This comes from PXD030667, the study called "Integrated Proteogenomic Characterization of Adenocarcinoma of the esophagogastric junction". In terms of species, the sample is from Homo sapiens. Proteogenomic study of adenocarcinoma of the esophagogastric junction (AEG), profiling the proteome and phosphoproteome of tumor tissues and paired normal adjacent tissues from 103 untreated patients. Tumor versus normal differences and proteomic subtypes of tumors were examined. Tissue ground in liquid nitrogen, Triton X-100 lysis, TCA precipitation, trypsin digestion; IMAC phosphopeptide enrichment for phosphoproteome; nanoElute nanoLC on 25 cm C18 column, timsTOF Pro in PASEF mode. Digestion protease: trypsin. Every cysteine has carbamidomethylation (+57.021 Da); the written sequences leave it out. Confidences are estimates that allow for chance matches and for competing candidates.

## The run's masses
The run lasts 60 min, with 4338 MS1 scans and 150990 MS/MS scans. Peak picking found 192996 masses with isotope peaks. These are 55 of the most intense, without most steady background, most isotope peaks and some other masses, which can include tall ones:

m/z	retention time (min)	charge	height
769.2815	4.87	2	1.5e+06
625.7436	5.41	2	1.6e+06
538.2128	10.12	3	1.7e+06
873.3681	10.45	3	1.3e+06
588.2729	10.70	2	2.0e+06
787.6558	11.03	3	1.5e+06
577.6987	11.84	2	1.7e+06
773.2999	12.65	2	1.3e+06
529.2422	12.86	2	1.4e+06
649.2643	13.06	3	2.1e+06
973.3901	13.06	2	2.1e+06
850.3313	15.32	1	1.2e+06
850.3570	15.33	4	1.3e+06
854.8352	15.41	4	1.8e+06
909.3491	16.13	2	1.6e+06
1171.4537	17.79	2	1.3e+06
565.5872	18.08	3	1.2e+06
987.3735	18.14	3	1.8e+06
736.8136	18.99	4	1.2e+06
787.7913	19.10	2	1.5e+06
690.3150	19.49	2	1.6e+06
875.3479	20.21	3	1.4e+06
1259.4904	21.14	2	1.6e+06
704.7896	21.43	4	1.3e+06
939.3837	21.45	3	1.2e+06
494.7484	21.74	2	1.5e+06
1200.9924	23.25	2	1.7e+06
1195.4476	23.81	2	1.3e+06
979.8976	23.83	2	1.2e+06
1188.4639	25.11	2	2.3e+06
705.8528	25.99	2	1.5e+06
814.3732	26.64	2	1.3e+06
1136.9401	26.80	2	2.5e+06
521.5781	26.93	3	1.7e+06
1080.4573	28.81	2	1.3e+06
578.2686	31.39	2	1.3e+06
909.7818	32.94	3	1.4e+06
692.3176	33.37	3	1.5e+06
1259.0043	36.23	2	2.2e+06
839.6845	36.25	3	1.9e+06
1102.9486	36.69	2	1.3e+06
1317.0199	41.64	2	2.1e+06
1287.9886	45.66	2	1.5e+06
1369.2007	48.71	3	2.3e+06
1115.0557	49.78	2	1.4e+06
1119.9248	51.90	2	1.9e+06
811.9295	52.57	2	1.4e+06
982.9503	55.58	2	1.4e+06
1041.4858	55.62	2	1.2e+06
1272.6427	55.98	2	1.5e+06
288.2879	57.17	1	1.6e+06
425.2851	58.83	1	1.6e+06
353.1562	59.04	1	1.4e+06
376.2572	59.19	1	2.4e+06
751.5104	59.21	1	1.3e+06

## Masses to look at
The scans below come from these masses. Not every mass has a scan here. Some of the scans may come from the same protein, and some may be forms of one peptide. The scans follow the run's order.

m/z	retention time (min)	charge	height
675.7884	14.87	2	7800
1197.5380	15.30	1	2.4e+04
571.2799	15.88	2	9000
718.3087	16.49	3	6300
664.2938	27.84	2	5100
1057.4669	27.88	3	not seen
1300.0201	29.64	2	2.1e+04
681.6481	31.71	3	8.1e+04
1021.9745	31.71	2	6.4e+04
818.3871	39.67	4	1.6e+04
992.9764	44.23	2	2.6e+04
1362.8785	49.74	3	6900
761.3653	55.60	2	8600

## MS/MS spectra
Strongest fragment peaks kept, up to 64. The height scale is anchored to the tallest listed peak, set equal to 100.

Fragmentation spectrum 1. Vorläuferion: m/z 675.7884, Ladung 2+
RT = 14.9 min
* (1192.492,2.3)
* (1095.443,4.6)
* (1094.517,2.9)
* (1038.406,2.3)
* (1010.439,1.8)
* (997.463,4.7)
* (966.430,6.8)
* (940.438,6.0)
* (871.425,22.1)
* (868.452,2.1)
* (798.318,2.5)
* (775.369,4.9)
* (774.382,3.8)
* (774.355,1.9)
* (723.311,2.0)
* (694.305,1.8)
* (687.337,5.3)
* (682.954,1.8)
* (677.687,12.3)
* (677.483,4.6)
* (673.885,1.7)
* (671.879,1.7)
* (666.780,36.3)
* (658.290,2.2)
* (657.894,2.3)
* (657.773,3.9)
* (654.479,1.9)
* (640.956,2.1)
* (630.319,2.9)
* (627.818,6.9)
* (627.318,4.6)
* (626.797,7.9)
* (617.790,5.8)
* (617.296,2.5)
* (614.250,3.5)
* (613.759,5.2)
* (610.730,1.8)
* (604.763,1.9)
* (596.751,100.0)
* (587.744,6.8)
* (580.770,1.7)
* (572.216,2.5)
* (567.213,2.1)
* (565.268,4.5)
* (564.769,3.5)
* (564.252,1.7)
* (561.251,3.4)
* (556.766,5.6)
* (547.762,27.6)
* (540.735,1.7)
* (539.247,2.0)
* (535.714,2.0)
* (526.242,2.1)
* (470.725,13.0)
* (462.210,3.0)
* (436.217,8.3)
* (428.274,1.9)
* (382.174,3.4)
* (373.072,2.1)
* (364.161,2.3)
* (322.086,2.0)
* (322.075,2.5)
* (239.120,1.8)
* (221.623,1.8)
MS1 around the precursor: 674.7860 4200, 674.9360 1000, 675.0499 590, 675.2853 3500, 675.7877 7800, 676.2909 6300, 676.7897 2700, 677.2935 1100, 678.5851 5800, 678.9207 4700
Fragment annotation: 596.75 = y11^2 | 666.78 = p-H2O^2 | 547.76 = y11-H3PO4^2 | 871.43 = y8 | 470.73 = y9-H3PO4^2 | 436.22 = y8^2 | 626.80 = p-H3PO4^2 | 587.74 = y11-H2O^2 | 940.44 = y9-H3PO4 | 687.34 = y6 | 997.46 = y10-H3PO4 | 1095.44 = y10 | 774.38 = y7 | 382.17 = b5-H3PO4 | 1094.52 = y11-H3PO4 | 630.32 = y5 | 1192.49 = y11 | 1038.41 = y9
Call: GTPGS[Phospho]PSGTQEPR
Posterior probability: 99%

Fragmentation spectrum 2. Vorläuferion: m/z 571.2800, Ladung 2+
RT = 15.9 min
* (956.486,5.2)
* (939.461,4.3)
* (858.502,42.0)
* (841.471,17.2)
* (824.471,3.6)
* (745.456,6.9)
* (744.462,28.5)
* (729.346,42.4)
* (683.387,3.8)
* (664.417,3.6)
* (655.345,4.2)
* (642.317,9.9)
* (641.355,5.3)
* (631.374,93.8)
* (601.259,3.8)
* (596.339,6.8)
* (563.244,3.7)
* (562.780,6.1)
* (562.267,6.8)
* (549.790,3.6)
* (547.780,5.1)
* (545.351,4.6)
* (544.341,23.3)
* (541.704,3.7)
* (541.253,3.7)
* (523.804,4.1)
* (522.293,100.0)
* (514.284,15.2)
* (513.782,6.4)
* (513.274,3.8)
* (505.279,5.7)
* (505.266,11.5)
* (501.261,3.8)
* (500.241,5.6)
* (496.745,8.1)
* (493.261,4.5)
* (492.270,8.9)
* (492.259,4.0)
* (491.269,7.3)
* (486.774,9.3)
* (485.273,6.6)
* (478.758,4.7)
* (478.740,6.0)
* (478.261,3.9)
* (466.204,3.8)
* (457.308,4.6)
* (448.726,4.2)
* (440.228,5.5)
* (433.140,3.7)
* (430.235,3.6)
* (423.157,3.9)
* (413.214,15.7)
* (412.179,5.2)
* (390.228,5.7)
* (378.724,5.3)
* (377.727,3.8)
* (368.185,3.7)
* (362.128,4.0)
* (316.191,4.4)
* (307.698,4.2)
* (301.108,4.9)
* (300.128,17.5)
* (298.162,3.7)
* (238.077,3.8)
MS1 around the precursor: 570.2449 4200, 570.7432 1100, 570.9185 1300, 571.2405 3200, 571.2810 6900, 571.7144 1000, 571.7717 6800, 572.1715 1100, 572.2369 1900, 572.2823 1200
Fragment annotation: 522.29 = p-H3PO4^2 | 631.37 = y6-H3PO4 | 729.35 = y6 | 858.50 = y8-H3PO4 | 744.46 = y7-H3PO4 | 544.34 = y5-H3PO4 | 300.13 = b3 | 413.21 = b4 | 642.32 = y5 | 486.77 = y9-H3PO4^2 | 562.27 = p-H2O^2 | 562.78 = p-NH3^2 | 478.74 = y8^2 | 500.24 = b5 | 956.49 = y8 | 457.31 = y4-H3PO4 | 316.19 = y6-H3PO4^2 | 939.46 = y8-NH3
Call: ANNLSSLS[Phospho]KK
Posterior probability: 90%
Alternatives: ANNLSS[Phospho]LSKK (prob. 10%)
The doubt is over which residue is modified.

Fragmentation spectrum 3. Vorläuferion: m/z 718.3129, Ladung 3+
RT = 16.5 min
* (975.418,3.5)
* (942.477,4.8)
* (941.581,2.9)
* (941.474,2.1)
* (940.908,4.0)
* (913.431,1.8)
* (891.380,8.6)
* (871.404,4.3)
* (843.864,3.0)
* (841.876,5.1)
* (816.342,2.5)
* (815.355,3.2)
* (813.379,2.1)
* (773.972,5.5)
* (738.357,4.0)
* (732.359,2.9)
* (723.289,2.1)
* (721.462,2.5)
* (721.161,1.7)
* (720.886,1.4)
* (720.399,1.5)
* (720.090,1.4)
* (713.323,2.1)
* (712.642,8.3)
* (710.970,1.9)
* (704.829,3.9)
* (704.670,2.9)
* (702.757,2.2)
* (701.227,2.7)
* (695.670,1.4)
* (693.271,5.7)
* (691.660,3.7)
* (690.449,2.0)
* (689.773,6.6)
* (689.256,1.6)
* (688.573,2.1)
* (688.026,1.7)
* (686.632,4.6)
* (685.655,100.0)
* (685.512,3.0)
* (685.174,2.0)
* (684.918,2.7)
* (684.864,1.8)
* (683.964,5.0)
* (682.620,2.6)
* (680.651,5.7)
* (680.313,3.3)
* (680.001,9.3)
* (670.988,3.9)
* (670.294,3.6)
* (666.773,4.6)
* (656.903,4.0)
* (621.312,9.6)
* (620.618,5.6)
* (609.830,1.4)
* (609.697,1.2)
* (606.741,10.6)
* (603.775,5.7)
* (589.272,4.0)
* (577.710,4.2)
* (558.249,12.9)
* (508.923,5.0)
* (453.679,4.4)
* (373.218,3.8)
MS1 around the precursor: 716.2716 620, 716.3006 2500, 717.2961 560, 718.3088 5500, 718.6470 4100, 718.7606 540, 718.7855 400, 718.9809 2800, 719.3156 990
Fragment annotation: 685.66 = p-H3PO4^3 | 606.74 = b12^2 | 621.31 = y12^2 | 712.64 = p-NH3^3 | 841.88 = b18-H3PO4^2 | 940.91 = y18^2 | 373.22 = y3 | 670.29 = b7-H3PO4 | 941.47 = y9
Call: SGQGS[Phospho]DRGSGSRPGIEGDTPR
Posterior probability: 50%
Alternatives: SGQGSDRGS[Phospho]GSRPGIEGDTPR (prob. 25%); S[Phospho]GQGSDRGSGSRPGIEGDTPR (prob. 15%)
The doubt is over which residue is modified.

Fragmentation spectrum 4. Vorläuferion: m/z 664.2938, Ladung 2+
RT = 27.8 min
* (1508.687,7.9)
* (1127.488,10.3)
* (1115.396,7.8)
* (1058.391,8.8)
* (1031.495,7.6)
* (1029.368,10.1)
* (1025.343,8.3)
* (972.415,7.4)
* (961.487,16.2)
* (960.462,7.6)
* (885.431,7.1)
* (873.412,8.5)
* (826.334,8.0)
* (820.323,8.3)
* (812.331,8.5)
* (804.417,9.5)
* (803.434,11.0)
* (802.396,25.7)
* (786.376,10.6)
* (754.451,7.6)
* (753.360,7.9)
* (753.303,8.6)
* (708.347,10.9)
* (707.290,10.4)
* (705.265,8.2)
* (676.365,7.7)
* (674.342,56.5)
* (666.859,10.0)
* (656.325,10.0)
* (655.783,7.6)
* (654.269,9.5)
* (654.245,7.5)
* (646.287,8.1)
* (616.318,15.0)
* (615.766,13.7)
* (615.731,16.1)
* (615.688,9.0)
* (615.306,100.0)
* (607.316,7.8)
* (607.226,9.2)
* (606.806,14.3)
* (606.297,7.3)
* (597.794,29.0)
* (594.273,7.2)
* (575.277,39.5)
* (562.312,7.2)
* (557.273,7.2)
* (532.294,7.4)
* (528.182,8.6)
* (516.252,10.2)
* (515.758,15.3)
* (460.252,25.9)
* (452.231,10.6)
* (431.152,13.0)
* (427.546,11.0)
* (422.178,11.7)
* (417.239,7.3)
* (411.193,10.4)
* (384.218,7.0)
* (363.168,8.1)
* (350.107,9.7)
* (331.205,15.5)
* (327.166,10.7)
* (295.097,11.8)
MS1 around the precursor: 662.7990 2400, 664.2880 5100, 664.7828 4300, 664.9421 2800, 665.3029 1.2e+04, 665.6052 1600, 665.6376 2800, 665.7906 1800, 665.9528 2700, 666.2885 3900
Fragment annotation: 615.31 = p-H3PO4^2 | 674.34 = y6 | 575.28 = y5 | 460.25 = y4 | 802.40 = y7 | 331.21 = y3 | 327.17 = b4-H3PO4 | 452.23 = y8^2 | 656.33 = y6-H2O | 350.11 = b3-H2O | 753.30 = b7 | 655.78 = p-NH3^2 | 960.46 = y9 | 654.25 = b6 | 557.27 = y5-H2O | 885.43 = y8-H2O
Call: S[Phospho]LSGTQVDEGVR
Posterior probability: 55%
Alternatives: SLS[Phospho]GTQVDEGVR (prob. 40%)
The doubt is over which residue is modified.

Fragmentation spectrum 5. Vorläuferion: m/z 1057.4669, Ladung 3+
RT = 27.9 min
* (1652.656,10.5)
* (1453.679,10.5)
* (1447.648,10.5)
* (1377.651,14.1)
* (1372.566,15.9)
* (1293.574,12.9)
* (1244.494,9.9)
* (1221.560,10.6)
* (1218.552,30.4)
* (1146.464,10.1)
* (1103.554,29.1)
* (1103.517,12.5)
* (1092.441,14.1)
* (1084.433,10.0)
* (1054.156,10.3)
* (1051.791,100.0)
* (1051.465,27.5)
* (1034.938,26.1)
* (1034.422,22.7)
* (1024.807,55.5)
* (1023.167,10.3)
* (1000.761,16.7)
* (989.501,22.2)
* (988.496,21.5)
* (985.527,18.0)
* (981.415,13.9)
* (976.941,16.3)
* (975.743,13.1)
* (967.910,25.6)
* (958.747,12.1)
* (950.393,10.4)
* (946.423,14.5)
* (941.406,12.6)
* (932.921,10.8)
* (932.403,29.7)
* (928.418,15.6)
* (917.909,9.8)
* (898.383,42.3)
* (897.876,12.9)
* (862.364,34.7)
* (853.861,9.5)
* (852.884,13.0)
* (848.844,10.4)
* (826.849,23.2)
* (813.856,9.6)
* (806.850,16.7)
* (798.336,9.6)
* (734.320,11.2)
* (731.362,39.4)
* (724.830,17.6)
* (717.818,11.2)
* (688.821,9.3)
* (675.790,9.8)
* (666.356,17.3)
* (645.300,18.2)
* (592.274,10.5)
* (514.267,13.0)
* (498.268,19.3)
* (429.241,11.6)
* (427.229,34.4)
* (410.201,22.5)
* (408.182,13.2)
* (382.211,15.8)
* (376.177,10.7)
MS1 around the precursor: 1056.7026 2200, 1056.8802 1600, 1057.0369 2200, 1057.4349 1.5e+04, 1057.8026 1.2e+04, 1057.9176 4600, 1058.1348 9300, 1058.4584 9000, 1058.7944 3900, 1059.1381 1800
Fragment annotation: 1051.79 = p-NH3^3 | 1024.81 = p-H3PO4^3 | 731.36 = y8 | 862.36 = b18^2 | 427.23 = b5 | 1218.55 = y13 | 932.40 = b20-H2O^2 | 1051.47 = p-H2O^3 | 967.91 = b21-H2O^2 | 826.85 = b17^2 | 1034.42 = b22^2 | 410.20 = b5-NH3 | 989.50 = y11 13C | 988.50 = y11 | 498.27 = b6 | 645.30 = y14^2 | 666.36 = b8-H2O | 1000.76 = y32^3 | 1372.57 = y29^2 | 852.88 = y19^2 | 897.88 = b19^2 | 1293.57 = y27^2 | 941.41 = b20^2 | 1103.52 = y12 | 429.24 = y5 | 1447.65 = y16 | 1652.66 = b17 | 853.86 = b18-NH3^2 | 688.82 = y15^2
Call: AVGAQASVGSRS[Phospho]EGEGEAASADDGSLNTSGAGPK
Posterior probability: 40%
Alternatives: AVGAQASVGS[Phospho]RSEGEGEAASADDGSLNTSGAGPK (prob. 30%); AVGAQAS[Phospho]VGSRSEGEGEAASADDGSLNTSGAGPK (prob. 15%)
The doubt is over which residue is modified.

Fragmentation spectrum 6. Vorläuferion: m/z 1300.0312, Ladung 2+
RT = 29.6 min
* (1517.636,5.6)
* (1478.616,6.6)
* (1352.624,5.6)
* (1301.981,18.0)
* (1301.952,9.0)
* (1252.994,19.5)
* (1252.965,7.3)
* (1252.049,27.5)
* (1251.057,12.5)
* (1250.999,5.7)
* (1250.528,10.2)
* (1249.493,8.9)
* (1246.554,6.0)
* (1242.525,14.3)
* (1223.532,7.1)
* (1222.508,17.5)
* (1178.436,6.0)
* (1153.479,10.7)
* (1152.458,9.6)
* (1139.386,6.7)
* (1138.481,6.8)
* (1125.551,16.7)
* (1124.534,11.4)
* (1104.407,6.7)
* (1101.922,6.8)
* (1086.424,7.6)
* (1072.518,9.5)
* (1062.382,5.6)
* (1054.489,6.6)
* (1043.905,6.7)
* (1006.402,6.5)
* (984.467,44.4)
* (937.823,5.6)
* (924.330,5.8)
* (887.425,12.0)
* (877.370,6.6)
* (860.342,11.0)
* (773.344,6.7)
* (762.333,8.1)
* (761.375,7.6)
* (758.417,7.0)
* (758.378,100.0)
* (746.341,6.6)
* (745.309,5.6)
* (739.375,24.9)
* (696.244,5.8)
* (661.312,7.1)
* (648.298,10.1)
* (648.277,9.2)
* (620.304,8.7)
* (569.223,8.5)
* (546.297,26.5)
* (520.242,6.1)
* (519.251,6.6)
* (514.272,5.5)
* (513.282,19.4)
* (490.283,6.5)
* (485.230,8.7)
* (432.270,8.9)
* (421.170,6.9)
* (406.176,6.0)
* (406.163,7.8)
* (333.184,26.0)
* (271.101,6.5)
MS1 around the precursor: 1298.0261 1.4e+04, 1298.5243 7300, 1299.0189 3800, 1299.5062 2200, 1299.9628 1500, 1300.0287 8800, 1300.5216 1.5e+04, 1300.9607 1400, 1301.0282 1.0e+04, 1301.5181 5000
Fragment annotation: 758.38 = y8 | 984.47 = y10 | 546.30 = y6 | 333.18 = y3 | 1222.51 = y12 | 1251.06 = p-H3PO4^2 | 887.43 = y9 | 1124.53 = y12-H3PO4 | 860.34 = b7-NH3 | 648.30 = b5 | 1249.49 = b11 | 485.23 = int. QNLE | 620.30 = a5 | 762.33 = b6 | 1104.41 = b9-NH3 | 1478.62 = y15 | 519.25 = b4 | 877.37 = b7 | 1006.40 = b8 | 406.18 = b3 | 745.31 = b6-NH3 | 1517.64 = b14-H3PO4
Call: YQNLENDEDGAQAS[Phospho]PEPDGGVGTR
Posterior probability: 99%

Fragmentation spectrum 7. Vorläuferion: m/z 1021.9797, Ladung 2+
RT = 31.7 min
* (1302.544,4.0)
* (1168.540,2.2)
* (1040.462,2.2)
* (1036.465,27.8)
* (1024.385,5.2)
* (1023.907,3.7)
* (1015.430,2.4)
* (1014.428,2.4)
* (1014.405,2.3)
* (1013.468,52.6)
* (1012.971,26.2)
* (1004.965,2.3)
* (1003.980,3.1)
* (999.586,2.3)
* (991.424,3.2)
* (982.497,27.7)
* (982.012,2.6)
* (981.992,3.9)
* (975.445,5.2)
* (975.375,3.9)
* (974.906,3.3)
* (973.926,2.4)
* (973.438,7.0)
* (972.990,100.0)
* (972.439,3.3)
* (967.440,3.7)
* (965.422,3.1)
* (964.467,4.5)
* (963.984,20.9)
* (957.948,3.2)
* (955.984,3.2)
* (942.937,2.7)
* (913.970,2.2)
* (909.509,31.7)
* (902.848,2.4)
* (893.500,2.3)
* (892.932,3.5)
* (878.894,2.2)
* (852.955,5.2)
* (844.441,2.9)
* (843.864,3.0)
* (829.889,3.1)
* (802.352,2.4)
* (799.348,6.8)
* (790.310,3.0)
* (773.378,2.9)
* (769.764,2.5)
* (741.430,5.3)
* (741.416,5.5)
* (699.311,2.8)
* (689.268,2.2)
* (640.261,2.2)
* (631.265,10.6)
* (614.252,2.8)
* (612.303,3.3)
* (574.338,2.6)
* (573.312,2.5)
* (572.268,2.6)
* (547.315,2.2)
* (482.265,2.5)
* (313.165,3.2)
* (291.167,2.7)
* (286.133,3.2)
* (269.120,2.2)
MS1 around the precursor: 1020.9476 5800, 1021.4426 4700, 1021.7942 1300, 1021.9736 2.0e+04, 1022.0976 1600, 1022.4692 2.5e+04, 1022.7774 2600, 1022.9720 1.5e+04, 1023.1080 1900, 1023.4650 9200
Fragment annotation: 972.99 = p-H3PO4^2 | 1013.47 = p-NH3^2 | 909.51 = y9 | 1036.47 = b10-H3PO4 | 1012.97 = p-H2O^2 | 631.27 = b5 | 799.35 = b7 | 741.43 = y7 | 1302.54 = b12 | 967.44 = b9 | 892.93 = y17^2
Call: EESREPAPAS[Phospho]PAPAGVEIR
Posterior probability: 90%

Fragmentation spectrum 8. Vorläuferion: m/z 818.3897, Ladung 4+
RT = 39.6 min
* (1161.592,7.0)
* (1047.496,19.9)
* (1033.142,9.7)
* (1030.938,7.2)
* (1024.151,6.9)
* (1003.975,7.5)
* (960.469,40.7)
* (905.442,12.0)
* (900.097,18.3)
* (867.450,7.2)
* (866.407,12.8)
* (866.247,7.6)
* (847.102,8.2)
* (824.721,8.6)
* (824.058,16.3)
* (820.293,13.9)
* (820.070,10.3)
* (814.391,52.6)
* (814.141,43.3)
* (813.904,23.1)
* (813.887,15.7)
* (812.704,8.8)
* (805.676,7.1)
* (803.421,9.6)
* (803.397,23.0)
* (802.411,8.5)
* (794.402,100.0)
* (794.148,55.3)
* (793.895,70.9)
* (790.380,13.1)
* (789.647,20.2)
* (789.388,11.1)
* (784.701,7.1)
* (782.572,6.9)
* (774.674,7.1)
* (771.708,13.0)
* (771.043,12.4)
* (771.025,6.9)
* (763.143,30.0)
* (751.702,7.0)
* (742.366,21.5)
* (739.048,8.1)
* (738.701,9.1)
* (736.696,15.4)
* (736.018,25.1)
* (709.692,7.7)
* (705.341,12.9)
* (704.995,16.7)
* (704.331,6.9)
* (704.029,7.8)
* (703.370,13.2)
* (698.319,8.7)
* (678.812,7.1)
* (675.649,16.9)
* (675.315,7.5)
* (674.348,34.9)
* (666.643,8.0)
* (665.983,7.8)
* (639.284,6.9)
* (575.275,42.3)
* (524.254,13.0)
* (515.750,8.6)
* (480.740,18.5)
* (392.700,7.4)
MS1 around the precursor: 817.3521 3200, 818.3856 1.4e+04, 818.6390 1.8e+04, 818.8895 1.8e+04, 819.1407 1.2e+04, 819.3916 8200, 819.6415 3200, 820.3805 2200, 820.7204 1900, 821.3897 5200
Fragment annotation: 814.39 = p-NH3^4 13C2 | 814.14 = p-NH3^4 13C | 575.28 = y5 | 960.47 = y9 | 674.35 = y6 | 1047.50 = y10 | 480.74 = y9^2 | 813.89 = p-NH3^4 | 524.25 = y10^2 | 866.41 = b15^2 | 789.39 = b8-H3PO4 | 803.42 = y7 13C | 515.75 = y10-NH3^2 | 802.41 = y7 | 392.70 = y7-H2O^2
Call: GS[Phospho]PTRPNPPVRNLHQSGFSLSGTQVDEGVR selected as M+1
Posterior probability: 20%
Alternatives: GSPTRPNPPVRN[Deamidated]LHQSGFS[Phospho]LSGTQVDEGVR (prob. 10%); GSPTRPNPPVRNLHQS[Phospho]GFSLSGTQVDEGVR selected as M+1 (prob. 5%); GSPTRPN[Deamidated]PPVRNLHQSGFS[Phospho]LSGTQVDEGVR (prob. 5%)

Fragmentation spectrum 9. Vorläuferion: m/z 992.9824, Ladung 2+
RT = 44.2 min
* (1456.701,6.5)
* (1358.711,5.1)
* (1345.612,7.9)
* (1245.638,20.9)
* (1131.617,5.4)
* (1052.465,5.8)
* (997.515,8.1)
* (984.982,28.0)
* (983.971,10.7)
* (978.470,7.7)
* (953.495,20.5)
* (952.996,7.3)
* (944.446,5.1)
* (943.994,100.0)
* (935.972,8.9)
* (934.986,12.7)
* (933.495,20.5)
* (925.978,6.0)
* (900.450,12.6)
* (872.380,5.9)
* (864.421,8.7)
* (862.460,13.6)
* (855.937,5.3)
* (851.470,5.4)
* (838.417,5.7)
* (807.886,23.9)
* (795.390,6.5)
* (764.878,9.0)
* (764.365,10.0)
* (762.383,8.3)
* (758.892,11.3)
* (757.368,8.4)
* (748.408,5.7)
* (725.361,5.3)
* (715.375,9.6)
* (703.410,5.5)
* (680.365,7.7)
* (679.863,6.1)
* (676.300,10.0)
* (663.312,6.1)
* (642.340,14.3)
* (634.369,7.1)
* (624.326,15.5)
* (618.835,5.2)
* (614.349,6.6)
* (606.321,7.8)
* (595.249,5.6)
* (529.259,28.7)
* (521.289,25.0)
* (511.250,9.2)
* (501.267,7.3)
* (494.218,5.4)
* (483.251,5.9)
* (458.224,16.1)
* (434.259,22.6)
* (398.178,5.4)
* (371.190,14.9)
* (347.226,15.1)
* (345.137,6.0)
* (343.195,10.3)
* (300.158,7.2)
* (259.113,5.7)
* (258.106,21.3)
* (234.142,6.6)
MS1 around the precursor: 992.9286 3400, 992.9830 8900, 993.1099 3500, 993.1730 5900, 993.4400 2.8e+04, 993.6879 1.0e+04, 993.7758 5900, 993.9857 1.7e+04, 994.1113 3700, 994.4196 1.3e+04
Fragment annotation: 943.99 = p-H3PO4^2 | 529.26 = b6 | 521.29 = y5 | 807.89 = y15^2 | 434.26 = y4 | 258.11 = b3 | 1245.64 = y12-H3PO4 | 933.50 = y9 | 458.22 = b5 | 624.33 = b7-H2O | 347.23 = y3 | 371.19 = b4 | 642.34 = b7 | 862.46 = y8 | 758.89 = y15-H3PO4^2 | 983.97 = p-H2O^2 | 343.20 = a4 | 676.30 = b13^2 | 764.37 = y14^2 | 715.38 = y14-H3PO4^2 | 511.25 = b6-H2O | 864.42 = y16^2 | 757.37 = b8 | 680.37 = y13-H3PO4^2 13C | 501.27 = a6 | 634.37 = y6 | 234.14 = y2 | 614.35 = a7 | 1456.70 = y13 | 663.31 = y12-H2O^2 | 679.86 = y13-H3PO4^2 | 1052.47 = b10 | 748.41 = y7 | 1358.71 = y13-H3PO4
Call: GEALSALDS[Phospho]KANNLSSLSK
Posterior probability: 99%

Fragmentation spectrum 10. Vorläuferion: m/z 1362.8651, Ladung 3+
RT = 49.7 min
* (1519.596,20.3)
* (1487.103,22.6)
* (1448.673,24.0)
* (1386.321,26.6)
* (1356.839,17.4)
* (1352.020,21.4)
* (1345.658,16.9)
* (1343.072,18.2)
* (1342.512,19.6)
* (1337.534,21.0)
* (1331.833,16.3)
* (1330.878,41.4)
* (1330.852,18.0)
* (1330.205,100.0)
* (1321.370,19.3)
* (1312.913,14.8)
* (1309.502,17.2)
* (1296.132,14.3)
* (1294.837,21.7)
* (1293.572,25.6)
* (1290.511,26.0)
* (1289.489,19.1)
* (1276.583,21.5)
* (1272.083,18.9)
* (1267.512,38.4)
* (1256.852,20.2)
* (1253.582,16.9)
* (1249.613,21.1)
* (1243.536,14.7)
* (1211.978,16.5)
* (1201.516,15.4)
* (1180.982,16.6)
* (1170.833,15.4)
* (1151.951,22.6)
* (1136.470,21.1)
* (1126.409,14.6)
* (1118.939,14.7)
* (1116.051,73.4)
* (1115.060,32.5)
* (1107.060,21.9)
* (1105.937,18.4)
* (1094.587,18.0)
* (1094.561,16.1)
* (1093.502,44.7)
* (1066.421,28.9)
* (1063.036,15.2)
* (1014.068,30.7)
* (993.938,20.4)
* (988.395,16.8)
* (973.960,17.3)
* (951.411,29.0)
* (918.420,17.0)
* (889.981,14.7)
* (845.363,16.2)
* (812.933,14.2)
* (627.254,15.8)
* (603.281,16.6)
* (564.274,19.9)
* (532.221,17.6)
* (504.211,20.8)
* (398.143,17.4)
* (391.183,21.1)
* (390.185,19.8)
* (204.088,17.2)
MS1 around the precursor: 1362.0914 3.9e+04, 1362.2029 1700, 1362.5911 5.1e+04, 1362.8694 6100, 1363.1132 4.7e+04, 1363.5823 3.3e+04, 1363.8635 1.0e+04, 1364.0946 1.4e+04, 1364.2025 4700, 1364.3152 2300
Fragment annotation: no assignments
Call: unknown

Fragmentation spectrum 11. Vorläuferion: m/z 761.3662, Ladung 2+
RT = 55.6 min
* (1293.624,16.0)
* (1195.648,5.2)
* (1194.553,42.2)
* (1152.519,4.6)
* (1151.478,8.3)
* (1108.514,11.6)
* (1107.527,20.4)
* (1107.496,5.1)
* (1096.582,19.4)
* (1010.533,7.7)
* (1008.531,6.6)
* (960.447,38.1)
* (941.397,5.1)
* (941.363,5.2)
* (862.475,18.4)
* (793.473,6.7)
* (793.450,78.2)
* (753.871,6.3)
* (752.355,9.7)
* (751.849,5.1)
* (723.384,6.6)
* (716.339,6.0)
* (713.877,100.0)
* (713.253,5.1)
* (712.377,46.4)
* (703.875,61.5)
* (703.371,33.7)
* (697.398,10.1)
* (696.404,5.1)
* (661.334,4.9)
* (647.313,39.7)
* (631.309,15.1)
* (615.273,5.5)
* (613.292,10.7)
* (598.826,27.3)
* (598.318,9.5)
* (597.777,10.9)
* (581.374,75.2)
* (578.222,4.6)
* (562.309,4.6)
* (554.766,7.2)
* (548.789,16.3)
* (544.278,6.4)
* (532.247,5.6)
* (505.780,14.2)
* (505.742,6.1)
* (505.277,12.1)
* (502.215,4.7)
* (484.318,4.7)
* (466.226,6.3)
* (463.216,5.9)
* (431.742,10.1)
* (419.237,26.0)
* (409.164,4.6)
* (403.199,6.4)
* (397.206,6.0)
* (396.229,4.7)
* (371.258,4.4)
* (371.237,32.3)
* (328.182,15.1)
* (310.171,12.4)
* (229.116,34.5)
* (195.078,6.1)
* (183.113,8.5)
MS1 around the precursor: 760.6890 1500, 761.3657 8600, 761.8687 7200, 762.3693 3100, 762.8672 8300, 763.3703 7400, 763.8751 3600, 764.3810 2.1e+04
Fragment annotation: 793.45 = y7 | 581.37 = y5 | 712.38 = p-H3PO4^2 | 1194.55 = y10 | 647.31 = y11^2 | 960.45 = y8 | 229.12 = b2 | 371.24 = y3 | 1107.53 = y9 | 1096.58 = y10-H3PO4 | 862.48 = y8-H3PO4 | 548.79 = y10-H3PO4^2 | 1293.62 = y11 | 328.18 = b3 | 631.31 = b6-H3PO4 | 505.78 = y9-H3PO4^2 13C | 310.17 = b3-H2O | 505.28 = y9-H3PO4^2 | 597.78 = y10^2 | 431.74 = y8-H3PO4^2 | 752.36 = p-H2O^2 | 598.32 = y11-H3PO4^2 | 1151.48 = b10 | 544.28 = b5-H2O | 397.21 = b4-H2O | 1195.65 = y11-H3PO4 | 941.36 = b8 | 696.40 = y6 | 484.32 = y4
Call: EVVSFS[Phospho]PDPLPVR
Posterior probability: 99%

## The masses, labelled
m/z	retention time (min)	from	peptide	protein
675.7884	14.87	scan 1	GTPGS[Phospho]PSGTQEPR	SNAPC4
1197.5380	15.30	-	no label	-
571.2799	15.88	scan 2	ANNLSSLS[Phospho]KK (site uncertain)	SEC22B
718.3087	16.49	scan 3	SGQGS[Phospho]DRGSGSRPGIEGDTPR (site uncertain)	DPYSL3
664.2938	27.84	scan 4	S[Phospho]LSGTQVDEGVR (site uncertain)	DPYSL3 (or a close relative)
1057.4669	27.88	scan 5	AVGAQASVGSRS[Phospho]EGEGEAASADDGSLNTSGAGPK (site uncertain)	BABAM1
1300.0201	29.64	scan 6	YQNLENDEDGAQAS[Phospho]PEPDGGVGTR	TMEM134
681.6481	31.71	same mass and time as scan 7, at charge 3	EESREPAPAS[Phospho]PAPAGVEIR	DPYSL3
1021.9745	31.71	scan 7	EESREPAPAS[Phospho]PAPAGVEIR	DPYSL3
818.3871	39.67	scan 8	GS[Phospho]PTRPNPPVRNLHQSGFSLSGTQVDEGVR selected as M+1 (only a guess)	DPYSL3 (or a close relative), if the peptide is right
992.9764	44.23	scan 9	GEALSALDS[Phospho]KANNLSSLSK	SEC22B
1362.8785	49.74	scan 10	no label	-
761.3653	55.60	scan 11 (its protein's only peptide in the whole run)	EVVSFS[Phospho]PDPLPVR	ENGASE (rests on one peptide)

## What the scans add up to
- Scans 2 and 9: 2 peptides of Vesicle-trafficking protein SEC22b (SEC22B, O75396). These scans cover residues 160-179 of its 215 residues.
- Scans 3, 4 and 7: 3 peptides of Isoform LCRMP-4 of Dihydropyrimidinase-related protein 3 (DPYSL3, Q14195-2). These scans cover residues 67-87, 93-111 and 653-664 of its 684 residues. 1 of the peptides could also come from a close relative. Scan 8 may belong here too.